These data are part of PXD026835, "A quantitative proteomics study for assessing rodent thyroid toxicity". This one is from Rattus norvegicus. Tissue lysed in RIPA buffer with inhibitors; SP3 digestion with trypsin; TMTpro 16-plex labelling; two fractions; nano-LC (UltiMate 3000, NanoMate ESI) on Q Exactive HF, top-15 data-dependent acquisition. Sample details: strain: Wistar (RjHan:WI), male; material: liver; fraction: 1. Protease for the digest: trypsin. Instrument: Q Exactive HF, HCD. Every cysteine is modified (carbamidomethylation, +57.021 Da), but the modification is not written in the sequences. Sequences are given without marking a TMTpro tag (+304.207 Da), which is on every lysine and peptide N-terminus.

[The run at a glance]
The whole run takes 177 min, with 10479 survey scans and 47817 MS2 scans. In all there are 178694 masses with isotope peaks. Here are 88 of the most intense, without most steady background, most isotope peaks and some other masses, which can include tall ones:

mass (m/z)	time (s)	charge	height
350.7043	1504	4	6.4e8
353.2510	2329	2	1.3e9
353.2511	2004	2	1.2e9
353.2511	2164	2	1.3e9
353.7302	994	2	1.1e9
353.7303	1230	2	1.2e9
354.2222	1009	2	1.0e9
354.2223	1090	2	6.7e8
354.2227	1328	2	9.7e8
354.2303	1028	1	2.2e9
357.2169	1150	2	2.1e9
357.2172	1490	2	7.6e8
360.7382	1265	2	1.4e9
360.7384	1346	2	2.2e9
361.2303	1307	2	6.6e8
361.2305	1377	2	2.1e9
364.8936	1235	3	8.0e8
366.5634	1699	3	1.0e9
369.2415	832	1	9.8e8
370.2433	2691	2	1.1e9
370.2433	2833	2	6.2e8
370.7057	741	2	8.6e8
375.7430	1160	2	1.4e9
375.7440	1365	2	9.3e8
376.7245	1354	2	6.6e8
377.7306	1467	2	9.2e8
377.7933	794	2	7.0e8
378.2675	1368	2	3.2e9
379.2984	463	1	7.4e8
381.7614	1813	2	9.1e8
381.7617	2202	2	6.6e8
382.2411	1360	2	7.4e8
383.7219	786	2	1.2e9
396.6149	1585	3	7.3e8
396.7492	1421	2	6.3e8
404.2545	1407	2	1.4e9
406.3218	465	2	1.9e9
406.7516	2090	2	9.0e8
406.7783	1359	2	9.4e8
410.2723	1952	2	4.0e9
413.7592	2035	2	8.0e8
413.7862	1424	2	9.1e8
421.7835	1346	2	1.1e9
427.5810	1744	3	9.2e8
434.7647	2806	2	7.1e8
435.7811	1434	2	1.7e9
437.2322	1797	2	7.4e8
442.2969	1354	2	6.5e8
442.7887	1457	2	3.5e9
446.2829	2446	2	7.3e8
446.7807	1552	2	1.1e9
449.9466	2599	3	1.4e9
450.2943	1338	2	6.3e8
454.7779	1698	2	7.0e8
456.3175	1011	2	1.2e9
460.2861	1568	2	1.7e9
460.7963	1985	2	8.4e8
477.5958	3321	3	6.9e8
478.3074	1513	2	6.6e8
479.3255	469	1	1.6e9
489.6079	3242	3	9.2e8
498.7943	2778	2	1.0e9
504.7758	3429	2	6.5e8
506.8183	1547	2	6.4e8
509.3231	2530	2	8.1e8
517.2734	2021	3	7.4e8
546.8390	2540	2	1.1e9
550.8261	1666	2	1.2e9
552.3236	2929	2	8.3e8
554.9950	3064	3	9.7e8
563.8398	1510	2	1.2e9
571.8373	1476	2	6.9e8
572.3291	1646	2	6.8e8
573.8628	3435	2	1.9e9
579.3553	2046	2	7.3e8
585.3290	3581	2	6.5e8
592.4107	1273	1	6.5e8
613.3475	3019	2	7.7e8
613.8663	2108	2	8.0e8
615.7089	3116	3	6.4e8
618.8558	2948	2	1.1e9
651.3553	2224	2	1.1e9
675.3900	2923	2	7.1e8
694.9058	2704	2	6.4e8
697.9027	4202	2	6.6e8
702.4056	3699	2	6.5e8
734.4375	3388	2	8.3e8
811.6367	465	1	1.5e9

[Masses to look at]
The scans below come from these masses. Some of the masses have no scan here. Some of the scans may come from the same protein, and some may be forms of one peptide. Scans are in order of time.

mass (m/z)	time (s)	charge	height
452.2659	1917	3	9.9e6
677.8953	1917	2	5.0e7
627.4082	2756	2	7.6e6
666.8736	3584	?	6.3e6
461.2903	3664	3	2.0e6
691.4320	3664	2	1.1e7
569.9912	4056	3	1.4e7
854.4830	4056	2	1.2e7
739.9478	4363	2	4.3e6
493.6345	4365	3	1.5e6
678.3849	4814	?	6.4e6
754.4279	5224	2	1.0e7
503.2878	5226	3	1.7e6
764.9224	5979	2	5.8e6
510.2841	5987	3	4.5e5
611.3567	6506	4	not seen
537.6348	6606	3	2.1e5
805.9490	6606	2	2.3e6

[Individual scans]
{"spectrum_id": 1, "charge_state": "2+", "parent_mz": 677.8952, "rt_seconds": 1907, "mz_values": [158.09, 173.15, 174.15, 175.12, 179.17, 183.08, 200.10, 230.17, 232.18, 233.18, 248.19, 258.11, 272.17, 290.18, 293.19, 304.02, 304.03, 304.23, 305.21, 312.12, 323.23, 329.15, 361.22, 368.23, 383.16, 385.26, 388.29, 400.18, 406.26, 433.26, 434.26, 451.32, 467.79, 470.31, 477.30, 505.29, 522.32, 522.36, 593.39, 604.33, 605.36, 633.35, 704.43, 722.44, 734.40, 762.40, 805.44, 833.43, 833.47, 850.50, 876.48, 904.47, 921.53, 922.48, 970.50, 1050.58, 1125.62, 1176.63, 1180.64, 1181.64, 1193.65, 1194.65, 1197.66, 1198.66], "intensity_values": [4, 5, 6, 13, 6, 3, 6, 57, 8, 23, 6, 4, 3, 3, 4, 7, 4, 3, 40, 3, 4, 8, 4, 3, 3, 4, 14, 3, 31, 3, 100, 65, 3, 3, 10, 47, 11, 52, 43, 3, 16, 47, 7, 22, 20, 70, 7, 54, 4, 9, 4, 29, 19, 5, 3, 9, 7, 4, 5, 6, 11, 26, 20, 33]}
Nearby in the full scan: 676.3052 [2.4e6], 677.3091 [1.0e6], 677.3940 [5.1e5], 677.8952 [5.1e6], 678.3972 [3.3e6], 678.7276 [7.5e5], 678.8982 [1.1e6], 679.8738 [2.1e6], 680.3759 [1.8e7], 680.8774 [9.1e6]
Fragment assignments: 200.10 (AQ internal) | 258.11 (QE internal) | 305.21 (cleaved tag) | 329.15 (AQE internal) | 400.18 (AQEA internal) | 406.26 (a1) | 434.26 (b1) | 451.32 (y1) | 477.30 (a2) | 505.29 (b2) | 522.36 (y2) | 593.39 (y3) | 605.36 (a3) | 633.35 (b3) | 704.43 (y4-H2O) | 722.44 (y4) | 734.40 (a4) | 762.40 (b4) | 805.44 (a5) | 833.43 (b5) | 833.47 (y5-NH3) | 850.50 (y5) | 876.48 (a6) | 904.47 (b6) | 921.53 (y6)
Top candidate: EAQEAAK [99%]
Source protein: Succinate--CoA ligase [GDP-forming] subunit beta, mitochondrial (Suclg2, A0A8I6AHY6)

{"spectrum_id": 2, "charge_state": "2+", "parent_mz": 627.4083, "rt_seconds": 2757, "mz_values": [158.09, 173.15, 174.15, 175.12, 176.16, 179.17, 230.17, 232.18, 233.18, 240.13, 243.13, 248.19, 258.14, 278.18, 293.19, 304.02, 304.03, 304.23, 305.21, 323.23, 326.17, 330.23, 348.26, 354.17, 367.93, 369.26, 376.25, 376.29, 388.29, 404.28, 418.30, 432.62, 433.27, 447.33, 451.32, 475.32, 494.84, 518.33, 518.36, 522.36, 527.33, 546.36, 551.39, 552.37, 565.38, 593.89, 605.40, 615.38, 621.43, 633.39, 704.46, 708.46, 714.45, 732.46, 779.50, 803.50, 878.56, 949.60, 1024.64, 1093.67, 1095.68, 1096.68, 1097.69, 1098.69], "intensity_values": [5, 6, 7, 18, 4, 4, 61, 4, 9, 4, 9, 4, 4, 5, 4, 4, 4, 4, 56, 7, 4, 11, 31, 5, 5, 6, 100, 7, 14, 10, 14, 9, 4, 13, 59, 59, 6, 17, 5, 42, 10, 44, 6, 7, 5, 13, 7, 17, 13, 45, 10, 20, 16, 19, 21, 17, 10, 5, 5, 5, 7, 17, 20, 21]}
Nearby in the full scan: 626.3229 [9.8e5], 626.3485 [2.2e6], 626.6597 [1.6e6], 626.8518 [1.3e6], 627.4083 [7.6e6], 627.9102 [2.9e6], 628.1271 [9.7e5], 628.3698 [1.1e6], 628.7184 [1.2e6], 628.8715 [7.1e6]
Fragment assignments: 240.13 (VAS-H2O internal) | 258.14 (VAS internal) | 305.21 (cleaved tag) | 348.26 (a1) | 376.25 (b1) | 447.33 (a2) | 451.32 (y1) | 475.32 (b2) | 518.36 (a3) | 522.36 (y2) | 546.36 (b3) | 605.40 (a4) | 615.38 (b4-H2O) | 621.43 (y3) | 633.39 (b4) | 704.46 (a5) | 708.46 (y4) | 714.45 (b5-H2O) | 732.46 (b5) | 779.50 (y5) | 803.50 (b6) | 878.56 (y6)
Top candidate: AVASVAK [99%]
Source protein: Succinate--CoA ligase [GDP-forming] subunit beta, mitochondrial (Suclg2, A0A8I6AHY6)

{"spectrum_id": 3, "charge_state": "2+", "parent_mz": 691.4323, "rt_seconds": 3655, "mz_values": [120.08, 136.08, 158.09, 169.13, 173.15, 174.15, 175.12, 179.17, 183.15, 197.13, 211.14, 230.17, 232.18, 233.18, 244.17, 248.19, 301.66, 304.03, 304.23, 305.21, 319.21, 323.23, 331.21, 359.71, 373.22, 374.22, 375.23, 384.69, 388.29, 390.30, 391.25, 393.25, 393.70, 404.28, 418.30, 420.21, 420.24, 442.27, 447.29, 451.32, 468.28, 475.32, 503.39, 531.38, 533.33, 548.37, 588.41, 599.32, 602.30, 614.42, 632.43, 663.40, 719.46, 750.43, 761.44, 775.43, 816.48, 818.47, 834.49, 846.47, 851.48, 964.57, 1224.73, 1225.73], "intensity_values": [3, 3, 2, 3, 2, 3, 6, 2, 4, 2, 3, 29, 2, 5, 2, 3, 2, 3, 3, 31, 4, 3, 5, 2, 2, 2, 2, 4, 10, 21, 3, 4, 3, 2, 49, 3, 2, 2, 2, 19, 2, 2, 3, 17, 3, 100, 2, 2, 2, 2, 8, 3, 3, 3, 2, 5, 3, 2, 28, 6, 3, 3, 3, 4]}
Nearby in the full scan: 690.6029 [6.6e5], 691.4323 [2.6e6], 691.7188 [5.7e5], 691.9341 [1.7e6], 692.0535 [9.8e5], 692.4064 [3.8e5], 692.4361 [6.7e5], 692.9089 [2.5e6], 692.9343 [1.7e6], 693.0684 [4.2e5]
Fragment assignments: 305.21 (cleaved tag) | 390.30 (a1) | 418.30 (b1) | 451.32 (y1) | 503.39 (a2) | 531.38 (b2) | 548.37 (y2) | 614.42 (b3-H2O) | 632.43 (b3) | 663.40 (y3) | 719.46 (b4) | 750.43 (y4) | 816.48 (b5-H2O) | 834.49 (b5) | 851.48 (y5) | 964.57 (y6)
Top candidate: LLTSDPK [99%]
Source protein: Succinate--CoA ligase [GDP-forming] subunit beta, mitochondrial (Suclg2, A0A8I6AHY6)

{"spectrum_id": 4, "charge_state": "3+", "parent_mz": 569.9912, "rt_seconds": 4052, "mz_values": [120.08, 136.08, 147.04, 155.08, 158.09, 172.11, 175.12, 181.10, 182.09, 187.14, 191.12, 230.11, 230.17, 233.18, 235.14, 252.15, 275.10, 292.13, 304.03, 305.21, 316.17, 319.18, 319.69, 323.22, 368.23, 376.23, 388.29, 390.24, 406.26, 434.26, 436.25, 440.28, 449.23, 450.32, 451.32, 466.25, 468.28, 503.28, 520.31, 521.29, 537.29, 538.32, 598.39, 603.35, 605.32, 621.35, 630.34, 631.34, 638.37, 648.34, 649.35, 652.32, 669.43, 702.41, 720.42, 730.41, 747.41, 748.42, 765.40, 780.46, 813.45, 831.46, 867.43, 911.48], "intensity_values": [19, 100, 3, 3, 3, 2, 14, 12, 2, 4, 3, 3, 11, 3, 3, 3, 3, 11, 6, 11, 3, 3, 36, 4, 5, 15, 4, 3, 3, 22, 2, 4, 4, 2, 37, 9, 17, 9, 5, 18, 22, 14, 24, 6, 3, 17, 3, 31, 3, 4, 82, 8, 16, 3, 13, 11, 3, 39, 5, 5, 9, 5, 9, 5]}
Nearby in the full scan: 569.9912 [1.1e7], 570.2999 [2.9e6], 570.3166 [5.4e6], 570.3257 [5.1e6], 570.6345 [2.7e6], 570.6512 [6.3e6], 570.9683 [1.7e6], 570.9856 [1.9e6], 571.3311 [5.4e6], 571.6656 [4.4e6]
Fragment assignments: 120.08 (immonium F) | 136.08 (immonium Y) | 292.13 (YQ internal) | 305.21 (cleaved tag) | 406.26 (a1) | 434.26 (b1) | 451.32 (y1) | 503.28 (b2-H2O) | 521.29 (b2) | 598.39 (y2) | 621.35 (a3) | 631.34 (b3-H2O) | 649.35 (b3) | 669.43 (y3) | 720.42 (a4) | 730.41 (b4-H2O) | 748.42 (b4) | 780.46 (y4-NH3) | 911.48 (b5)
Top candidate: ESQVYQAFK [99%]
Source protein: Succinate--CoA ligase [GDP-forming] subunit beta, mitochondrial (Suclg2, A0A8I6AHY6)
Likely interfering peptide: YYVTIIDAPGHR/3 at m/z 570.32, with 175.12 (y1) | 466.25 (y4) | 537.29 (y5) | 652.32 (y6) | 765.40 (y7) | 831.46 (b4)

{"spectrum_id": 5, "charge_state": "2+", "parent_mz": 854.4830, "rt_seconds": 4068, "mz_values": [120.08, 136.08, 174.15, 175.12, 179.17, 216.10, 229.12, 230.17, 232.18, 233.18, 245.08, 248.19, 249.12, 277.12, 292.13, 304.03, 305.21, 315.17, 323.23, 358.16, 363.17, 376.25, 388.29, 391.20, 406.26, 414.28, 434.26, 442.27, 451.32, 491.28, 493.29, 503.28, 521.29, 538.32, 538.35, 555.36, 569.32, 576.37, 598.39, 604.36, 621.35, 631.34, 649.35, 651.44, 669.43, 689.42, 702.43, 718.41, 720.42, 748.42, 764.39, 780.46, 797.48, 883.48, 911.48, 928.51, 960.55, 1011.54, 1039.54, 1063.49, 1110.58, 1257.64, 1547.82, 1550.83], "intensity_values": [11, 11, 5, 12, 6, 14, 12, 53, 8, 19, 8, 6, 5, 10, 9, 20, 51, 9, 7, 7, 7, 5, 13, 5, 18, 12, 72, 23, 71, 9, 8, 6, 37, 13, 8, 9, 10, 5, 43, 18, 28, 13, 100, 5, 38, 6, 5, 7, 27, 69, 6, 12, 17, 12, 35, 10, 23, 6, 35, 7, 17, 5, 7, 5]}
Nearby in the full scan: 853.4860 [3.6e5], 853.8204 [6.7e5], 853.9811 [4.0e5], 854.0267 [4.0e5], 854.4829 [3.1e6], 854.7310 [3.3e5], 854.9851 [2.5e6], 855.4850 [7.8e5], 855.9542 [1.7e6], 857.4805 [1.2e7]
Same neutral mass as scan 4, at another charge and at about the same time. Shared peaks include that scan's b1, b2, b3, b4, b5, y1, y2 and y3.
Fragment assignments: 120.08 (immonium F) | 136.08 (immonium Y) | 216.10 (SQ internal) | 292.13 (YQ internal) | 305.21 (cleaved tag) | 315.17 (SQV internal) | 363.17 (YQA internal) | 391.20 (QVY internal) | 406.26 (a1) | 434.26 (b1) | 451.32 (y1) | 493.29 (a2) | 503.28 (b2-H2O) | 521.29 (b2) | 598.39 (y2) | 621.35 (a3) | 631.34 (b3-H2O) | 649.35 (b3) | 669.43 (y3) | 720.42 (a4) | 748.42 (b4) | 780.46 (y4-NH3) | 797.48 (y4) | 883.48 (a5) | 911.48 (b5) | 960.55 (y5) | 1011.54 (a6) | 1039.54 (b6) | 1110.58 (b7) | 1257.64 (b8)
Top candidate: ESQVYQAFK [99%]
Source protein: Succinate--CoA ligase [GDP-forming] subunit beta, mitochondrial (Suclg2, A0A8I6AHY6)

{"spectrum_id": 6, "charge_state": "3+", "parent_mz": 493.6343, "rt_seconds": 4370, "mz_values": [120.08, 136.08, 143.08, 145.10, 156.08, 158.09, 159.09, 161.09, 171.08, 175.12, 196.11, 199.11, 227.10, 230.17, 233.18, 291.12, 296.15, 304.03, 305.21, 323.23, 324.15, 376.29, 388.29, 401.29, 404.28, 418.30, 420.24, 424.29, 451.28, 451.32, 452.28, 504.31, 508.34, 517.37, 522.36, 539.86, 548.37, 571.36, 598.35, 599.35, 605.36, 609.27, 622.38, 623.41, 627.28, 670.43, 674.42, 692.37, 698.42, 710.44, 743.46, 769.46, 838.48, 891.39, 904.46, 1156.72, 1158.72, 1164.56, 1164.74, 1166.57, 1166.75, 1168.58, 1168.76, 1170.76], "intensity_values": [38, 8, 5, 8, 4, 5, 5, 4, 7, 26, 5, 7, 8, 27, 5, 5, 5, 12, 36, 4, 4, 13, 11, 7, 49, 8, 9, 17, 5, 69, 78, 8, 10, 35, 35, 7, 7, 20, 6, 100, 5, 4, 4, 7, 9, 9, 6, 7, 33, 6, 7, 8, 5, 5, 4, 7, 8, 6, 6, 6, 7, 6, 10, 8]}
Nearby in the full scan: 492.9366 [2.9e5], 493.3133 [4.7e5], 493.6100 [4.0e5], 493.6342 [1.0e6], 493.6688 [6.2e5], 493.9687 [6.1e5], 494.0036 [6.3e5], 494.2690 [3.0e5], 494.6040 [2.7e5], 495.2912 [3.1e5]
Fragment assignments: 120.08 (immonium F) | 305.21 (cleaved tag) | 424.29 (a1) | 451.32 (y1) | 452.28 (b1) | 522.36 (y2) | 571.36 (a2) | 599.35 (b2) | 623.41 (y3) | 670.43 (a3) | 698.42 (b3) | 710.44 (y4) | 769.46 (b4) | 838.48 (b5-H2O)
Top candidate: FFVASTAK [99%]
Source protein: Succinate--CoA ligase [GDP-forming] subunit beta, mitochondrial (Suclg2, A0A8I6AHY6)

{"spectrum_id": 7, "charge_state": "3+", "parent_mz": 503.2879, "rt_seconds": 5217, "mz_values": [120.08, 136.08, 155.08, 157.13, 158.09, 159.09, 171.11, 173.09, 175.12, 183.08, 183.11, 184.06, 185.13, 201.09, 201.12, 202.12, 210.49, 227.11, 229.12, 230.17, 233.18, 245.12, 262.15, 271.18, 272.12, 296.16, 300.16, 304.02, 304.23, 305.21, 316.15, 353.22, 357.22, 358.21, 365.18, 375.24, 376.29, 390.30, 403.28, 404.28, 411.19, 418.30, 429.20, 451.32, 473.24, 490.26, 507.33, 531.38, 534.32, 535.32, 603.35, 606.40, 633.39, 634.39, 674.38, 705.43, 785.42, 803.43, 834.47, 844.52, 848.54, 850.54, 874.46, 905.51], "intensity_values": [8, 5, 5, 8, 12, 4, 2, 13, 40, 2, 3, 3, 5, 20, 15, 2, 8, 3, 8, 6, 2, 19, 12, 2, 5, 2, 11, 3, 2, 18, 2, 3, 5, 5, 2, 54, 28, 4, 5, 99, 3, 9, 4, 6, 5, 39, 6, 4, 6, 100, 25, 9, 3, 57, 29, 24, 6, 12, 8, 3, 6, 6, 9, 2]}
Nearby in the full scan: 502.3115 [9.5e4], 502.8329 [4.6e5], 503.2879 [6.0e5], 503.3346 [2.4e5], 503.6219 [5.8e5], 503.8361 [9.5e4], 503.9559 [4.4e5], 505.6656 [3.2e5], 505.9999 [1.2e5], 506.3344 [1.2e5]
Fragment assignments: 157.13 (AL-CO internal) | 158.09 (y1-NH3) | 171.11 (VA internal) | 173.09 (AE-CO internal) | 175.12 (y1) | 183.08 (AE-H2O internal) | 183.11 (IS-H2O internal) | 185.13 (AL internal) | 201.09 (AE internal) | 201.12 (IS internal) | 229.12 (LD internal) | 245.12 (y2-NH3) | 262.15 (y2) | 272.12 (AEA internal) | 300.16 (VAE internal) | 305.21 (cleaved tag) | 316.15 (DIS internal) | 357.22 (y3-H2O) | 358.21 (y3-NH3) | 375.24 (y3) | 376.29 (a1) | 404.28 (b1) | 429.20 (EALD internal) | 473.24 (y4-NH3) | 490.26 (y4) | 507.33 (a2) | 535.32 (b2) | 603.35 (y5) | 606.40 (a3) | 634.39 (b3) | 674.38 (y6) | 705.43 (b4) | 785.42 (y7-H2O) | 803.43 (y7) | 834.47 (b5) | 874.46 (y8) | 905.51 (b6)
Top candidate: VMVAEALDISR [99%]
Source protein: Succinate--CoA ligase [GDP-forming] subunit beta, mitochondrial (Suclg2, A0A8I6AHY6)

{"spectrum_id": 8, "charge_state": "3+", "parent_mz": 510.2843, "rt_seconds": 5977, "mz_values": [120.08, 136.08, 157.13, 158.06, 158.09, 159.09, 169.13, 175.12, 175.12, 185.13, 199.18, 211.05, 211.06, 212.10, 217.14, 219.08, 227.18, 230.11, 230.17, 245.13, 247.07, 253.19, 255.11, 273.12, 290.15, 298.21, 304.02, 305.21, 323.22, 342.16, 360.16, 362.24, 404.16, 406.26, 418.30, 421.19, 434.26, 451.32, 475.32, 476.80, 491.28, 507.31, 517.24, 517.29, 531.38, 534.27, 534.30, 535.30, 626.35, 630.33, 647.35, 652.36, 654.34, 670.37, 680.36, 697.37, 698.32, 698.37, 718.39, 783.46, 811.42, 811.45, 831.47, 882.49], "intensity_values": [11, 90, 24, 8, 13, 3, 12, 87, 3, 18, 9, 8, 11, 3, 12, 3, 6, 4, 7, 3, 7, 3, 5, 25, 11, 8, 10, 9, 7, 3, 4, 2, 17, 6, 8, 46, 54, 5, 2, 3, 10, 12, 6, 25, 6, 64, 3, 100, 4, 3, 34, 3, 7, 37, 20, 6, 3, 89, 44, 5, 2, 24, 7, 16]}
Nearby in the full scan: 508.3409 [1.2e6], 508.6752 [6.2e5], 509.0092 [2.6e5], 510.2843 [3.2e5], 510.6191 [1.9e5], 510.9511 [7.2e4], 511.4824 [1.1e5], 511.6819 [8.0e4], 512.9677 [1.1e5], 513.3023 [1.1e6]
Fragment assignments: 136.08 (immonium Y) | 157.13 (LA-CO internal) | 158.09 (y1-NH3) | 175.12 (y1) | 185.13 (LA internal) | 199.18 (IL-CO internal) | 217.14 (LM-CO internal) | 219.08 (MD-CO internal) | 227.18 (IL internal) | 245.13 (LM internal) | 247.07 (MD internal) | 273.12 (y2-NH3) | 290.15 (y2) | 298.21 (LAI internal) | 305.21 (cleaved tag) | 360.16 (LMD internal) | 404.16 (y3-NH3) | 406.26 (a1) | 421.19 (y3) | 434.26 (b1) | 507.31 (a2) | 517.24 (y4-NH3) | 517.29 (b2-H2O) | 534.27 (y4) | 535.30 (b2) | 630.33 (y5-NH3) | 647.35 (y5) | 670.37 (a3) | 680.36 (b3-H2O) | 698.37 (b3) | 718.39 (y6) | 783.46 (a4) | 811.45 (b4) | 831.47 (y7) | 882.49 (b5)
Top candidate: ETYLAILMDR [99%]
Source protein: Succinate--CoA ligase [GDP-forming] subunit beta, mitochondrial (Suclg2, A0A8I6AHY6)

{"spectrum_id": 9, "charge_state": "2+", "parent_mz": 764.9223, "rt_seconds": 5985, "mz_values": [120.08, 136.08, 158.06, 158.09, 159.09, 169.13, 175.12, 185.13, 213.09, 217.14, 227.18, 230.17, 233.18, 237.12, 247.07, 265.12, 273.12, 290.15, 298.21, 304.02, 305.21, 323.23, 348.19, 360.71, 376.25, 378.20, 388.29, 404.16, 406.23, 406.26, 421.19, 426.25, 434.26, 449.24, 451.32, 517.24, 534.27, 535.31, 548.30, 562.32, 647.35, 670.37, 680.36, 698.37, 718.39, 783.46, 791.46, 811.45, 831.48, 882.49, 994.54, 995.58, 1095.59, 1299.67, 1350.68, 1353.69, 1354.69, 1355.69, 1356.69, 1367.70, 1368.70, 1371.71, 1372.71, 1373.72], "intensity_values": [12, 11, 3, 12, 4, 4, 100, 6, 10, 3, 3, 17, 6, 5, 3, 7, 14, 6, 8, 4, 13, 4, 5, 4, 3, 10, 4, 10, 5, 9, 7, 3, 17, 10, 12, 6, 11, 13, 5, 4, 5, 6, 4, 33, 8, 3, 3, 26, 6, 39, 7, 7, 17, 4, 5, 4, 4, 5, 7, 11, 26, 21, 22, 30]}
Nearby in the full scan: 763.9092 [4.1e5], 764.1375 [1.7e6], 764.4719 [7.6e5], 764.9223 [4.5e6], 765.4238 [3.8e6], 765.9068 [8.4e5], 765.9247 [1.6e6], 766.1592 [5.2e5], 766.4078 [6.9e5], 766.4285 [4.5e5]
Same neutral mass as scan 8, at another charge and at about the same time. Recurring here: scan 8's b5, y1, y2, y3, y4, y5, y6 and y7.
Fragment assignments: 136.08 (immonium Y) | 158.09 (y1-NH3) | 175.12 (y1) | 185.13 (LA internal) | 227.18 (IL internal) | 237.12 (TY-CO internal) | 247.07 (MD internal) | 265.12 (TY internal) | 273.12 (y2-NH3) | 290.15 (y2) | 298.21 (LAI internal) | 305.21 (cleaved tag) | 348.19 (YLA internal) | 378.20 (TYL internal) | 404.16 (y3-NH3) | 406.26 (a1) | 421.19 (y3) | 434.26 (b1) | 449.24 (TYLA internal) | 517.24 (y4-NH3) | 534.27 (y4) | 535.31 (b2) | 548.30 (y9++) | 647.35 (y5) | 670.37 (a3) | 680.36 (b3-H2O) | 698.37 (b3) | 718.39 (y6) | 783.46 (a4) | 811.45 (b4) | 831.48 (y7) | 882.49 (b5) | 994.54 (y8) | 995.58 (b6) | 1095.59 (y9)
Top candidate: ETYLAILMDR [99%]
Source protein: Succinate--CoA ligase [GDP-forming] subunit beta, mitochondrial (Suclg2, A0A8I6AHY6)

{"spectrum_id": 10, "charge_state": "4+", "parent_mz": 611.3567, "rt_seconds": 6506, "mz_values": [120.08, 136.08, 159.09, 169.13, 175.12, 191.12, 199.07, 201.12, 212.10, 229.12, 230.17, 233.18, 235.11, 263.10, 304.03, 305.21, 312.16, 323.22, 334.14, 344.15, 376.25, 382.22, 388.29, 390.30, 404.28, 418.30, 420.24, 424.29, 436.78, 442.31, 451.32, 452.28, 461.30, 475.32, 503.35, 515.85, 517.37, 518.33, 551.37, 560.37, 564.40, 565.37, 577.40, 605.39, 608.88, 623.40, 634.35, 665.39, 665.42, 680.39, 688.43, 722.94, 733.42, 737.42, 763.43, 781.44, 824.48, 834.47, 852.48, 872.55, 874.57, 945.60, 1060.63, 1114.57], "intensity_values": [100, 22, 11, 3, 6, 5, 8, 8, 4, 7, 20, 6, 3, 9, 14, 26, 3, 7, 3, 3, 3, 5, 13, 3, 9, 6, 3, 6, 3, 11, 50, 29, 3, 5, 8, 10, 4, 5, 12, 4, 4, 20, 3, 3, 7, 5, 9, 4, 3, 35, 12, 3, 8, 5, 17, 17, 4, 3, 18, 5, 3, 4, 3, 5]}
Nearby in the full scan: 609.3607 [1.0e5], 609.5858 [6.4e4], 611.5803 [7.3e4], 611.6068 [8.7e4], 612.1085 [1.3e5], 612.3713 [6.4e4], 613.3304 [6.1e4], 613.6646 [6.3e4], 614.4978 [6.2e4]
Fragment assignments: 136.08 (immonium Y) | 305.21 (cleaved tag) | 404.28 (b1) | 451.32 (y1) | 503.35 (b2) | 560.37 (b3) | 605.39 (y3-H2O) | 623.40 (y3) | 688.43 (b4) | 872.55 (b6)
Top candidate: VVGQLAQQMIGYNLATK [90%]
Source protein: Succinate--CoA ligase [GDP-forming] subunit beta, mitochondrial (Suclg2, A0A8I6AHY6)

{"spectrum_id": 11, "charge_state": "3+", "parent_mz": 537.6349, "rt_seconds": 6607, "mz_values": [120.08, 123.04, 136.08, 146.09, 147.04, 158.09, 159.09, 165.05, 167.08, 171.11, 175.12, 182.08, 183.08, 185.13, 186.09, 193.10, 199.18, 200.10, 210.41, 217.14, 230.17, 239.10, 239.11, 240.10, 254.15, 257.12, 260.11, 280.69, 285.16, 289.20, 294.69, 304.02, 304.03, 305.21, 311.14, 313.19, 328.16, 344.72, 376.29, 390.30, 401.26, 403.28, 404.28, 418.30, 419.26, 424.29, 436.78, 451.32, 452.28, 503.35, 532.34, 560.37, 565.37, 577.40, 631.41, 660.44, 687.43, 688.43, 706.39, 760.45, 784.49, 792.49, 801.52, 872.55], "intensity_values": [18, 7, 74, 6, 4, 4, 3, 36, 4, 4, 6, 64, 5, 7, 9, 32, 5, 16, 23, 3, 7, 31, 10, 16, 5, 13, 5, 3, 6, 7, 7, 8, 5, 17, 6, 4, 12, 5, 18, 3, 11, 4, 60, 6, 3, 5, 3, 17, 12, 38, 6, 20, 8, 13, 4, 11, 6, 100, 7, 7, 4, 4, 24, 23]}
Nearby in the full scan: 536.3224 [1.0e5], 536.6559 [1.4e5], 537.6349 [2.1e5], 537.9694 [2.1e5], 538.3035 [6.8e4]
Against scan 10, this peptide measures about 831.51 Da lighter. Shared peaks include that scan's b1, b2, b3, b4 and b6.
Fragment assignments: 136.08 (immonium Y) | 158.09 (GQ-CO internal) | 171.11 (IG internal) | 182.08 (y1) | 185.13 (LA internal) | 186.09 (GQ internal) | 200.10 (AQ internal) | 239.10 (y2) | 257.12 (QQ internal) | 260.11 (QM internal) | 285.16 (VGQ internal) | 305.21 (cleaved tag) | 313.19 (QLA internal) | 328.16 (AQQ internal) | 376.29 (a1) | 404.28 (b1) | 503.35 (b2) | 560.37 (b3) | 660.44 (a4) | 688.43 (b4) | 784.49 (b5-NH3) | 801.52 (b5) | 872.55 (b6)
Top candidate: VVGQLAQQMIGY [99%]
Source protein: Succinate--CoA ligase [GDP-forming] subunit beta, mitochondrial (Suclg2, A0A8I6AHY6)

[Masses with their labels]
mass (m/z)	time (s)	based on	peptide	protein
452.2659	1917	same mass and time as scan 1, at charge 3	EAQEAAK	Suclg2
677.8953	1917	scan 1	EAQEAAK	Suclg2
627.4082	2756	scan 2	AVASVAK	Suclg2
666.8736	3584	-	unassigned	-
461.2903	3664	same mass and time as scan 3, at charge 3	LLTSDPK	Suclg2
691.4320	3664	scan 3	LLTSDPK	Suclg2
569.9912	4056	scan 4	ESQVYQAFK	Suclg2
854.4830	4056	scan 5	ESQVYQAFK	Suclg2
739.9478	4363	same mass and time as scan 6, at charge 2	FFVASTAK	Suclg2
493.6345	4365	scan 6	FFVASTAK	Suclg2
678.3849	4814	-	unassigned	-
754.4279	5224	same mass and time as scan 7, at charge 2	VMVAEALDISR	Suclg2
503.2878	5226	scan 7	VMVAEALDISR	Suclg2
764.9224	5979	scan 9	ETYLAILMDR	Suclg2
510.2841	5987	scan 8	ETYLAILMDR	Suclg2
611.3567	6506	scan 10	VVGQLAQQMIGYNLATK	Suclg2
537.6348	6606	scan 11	VVGQLAQQMIGY	Suclg2
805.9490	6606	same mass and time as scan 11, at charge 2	VVGQLAQQMIGY	Suclg2

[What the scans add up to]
- Scans 1, 2, 3, 4, 5, 6, 7, 8, 9, 10 and 11: 9 peptides of Succinate--CoA ligase [GDP-forming] subunit beta, mitochondrial (Suclg2, A0A8I6AHY6). These scans cover residues 69-83, 122-138, 150-170, 349-364 and 435-441 of its 442 residues.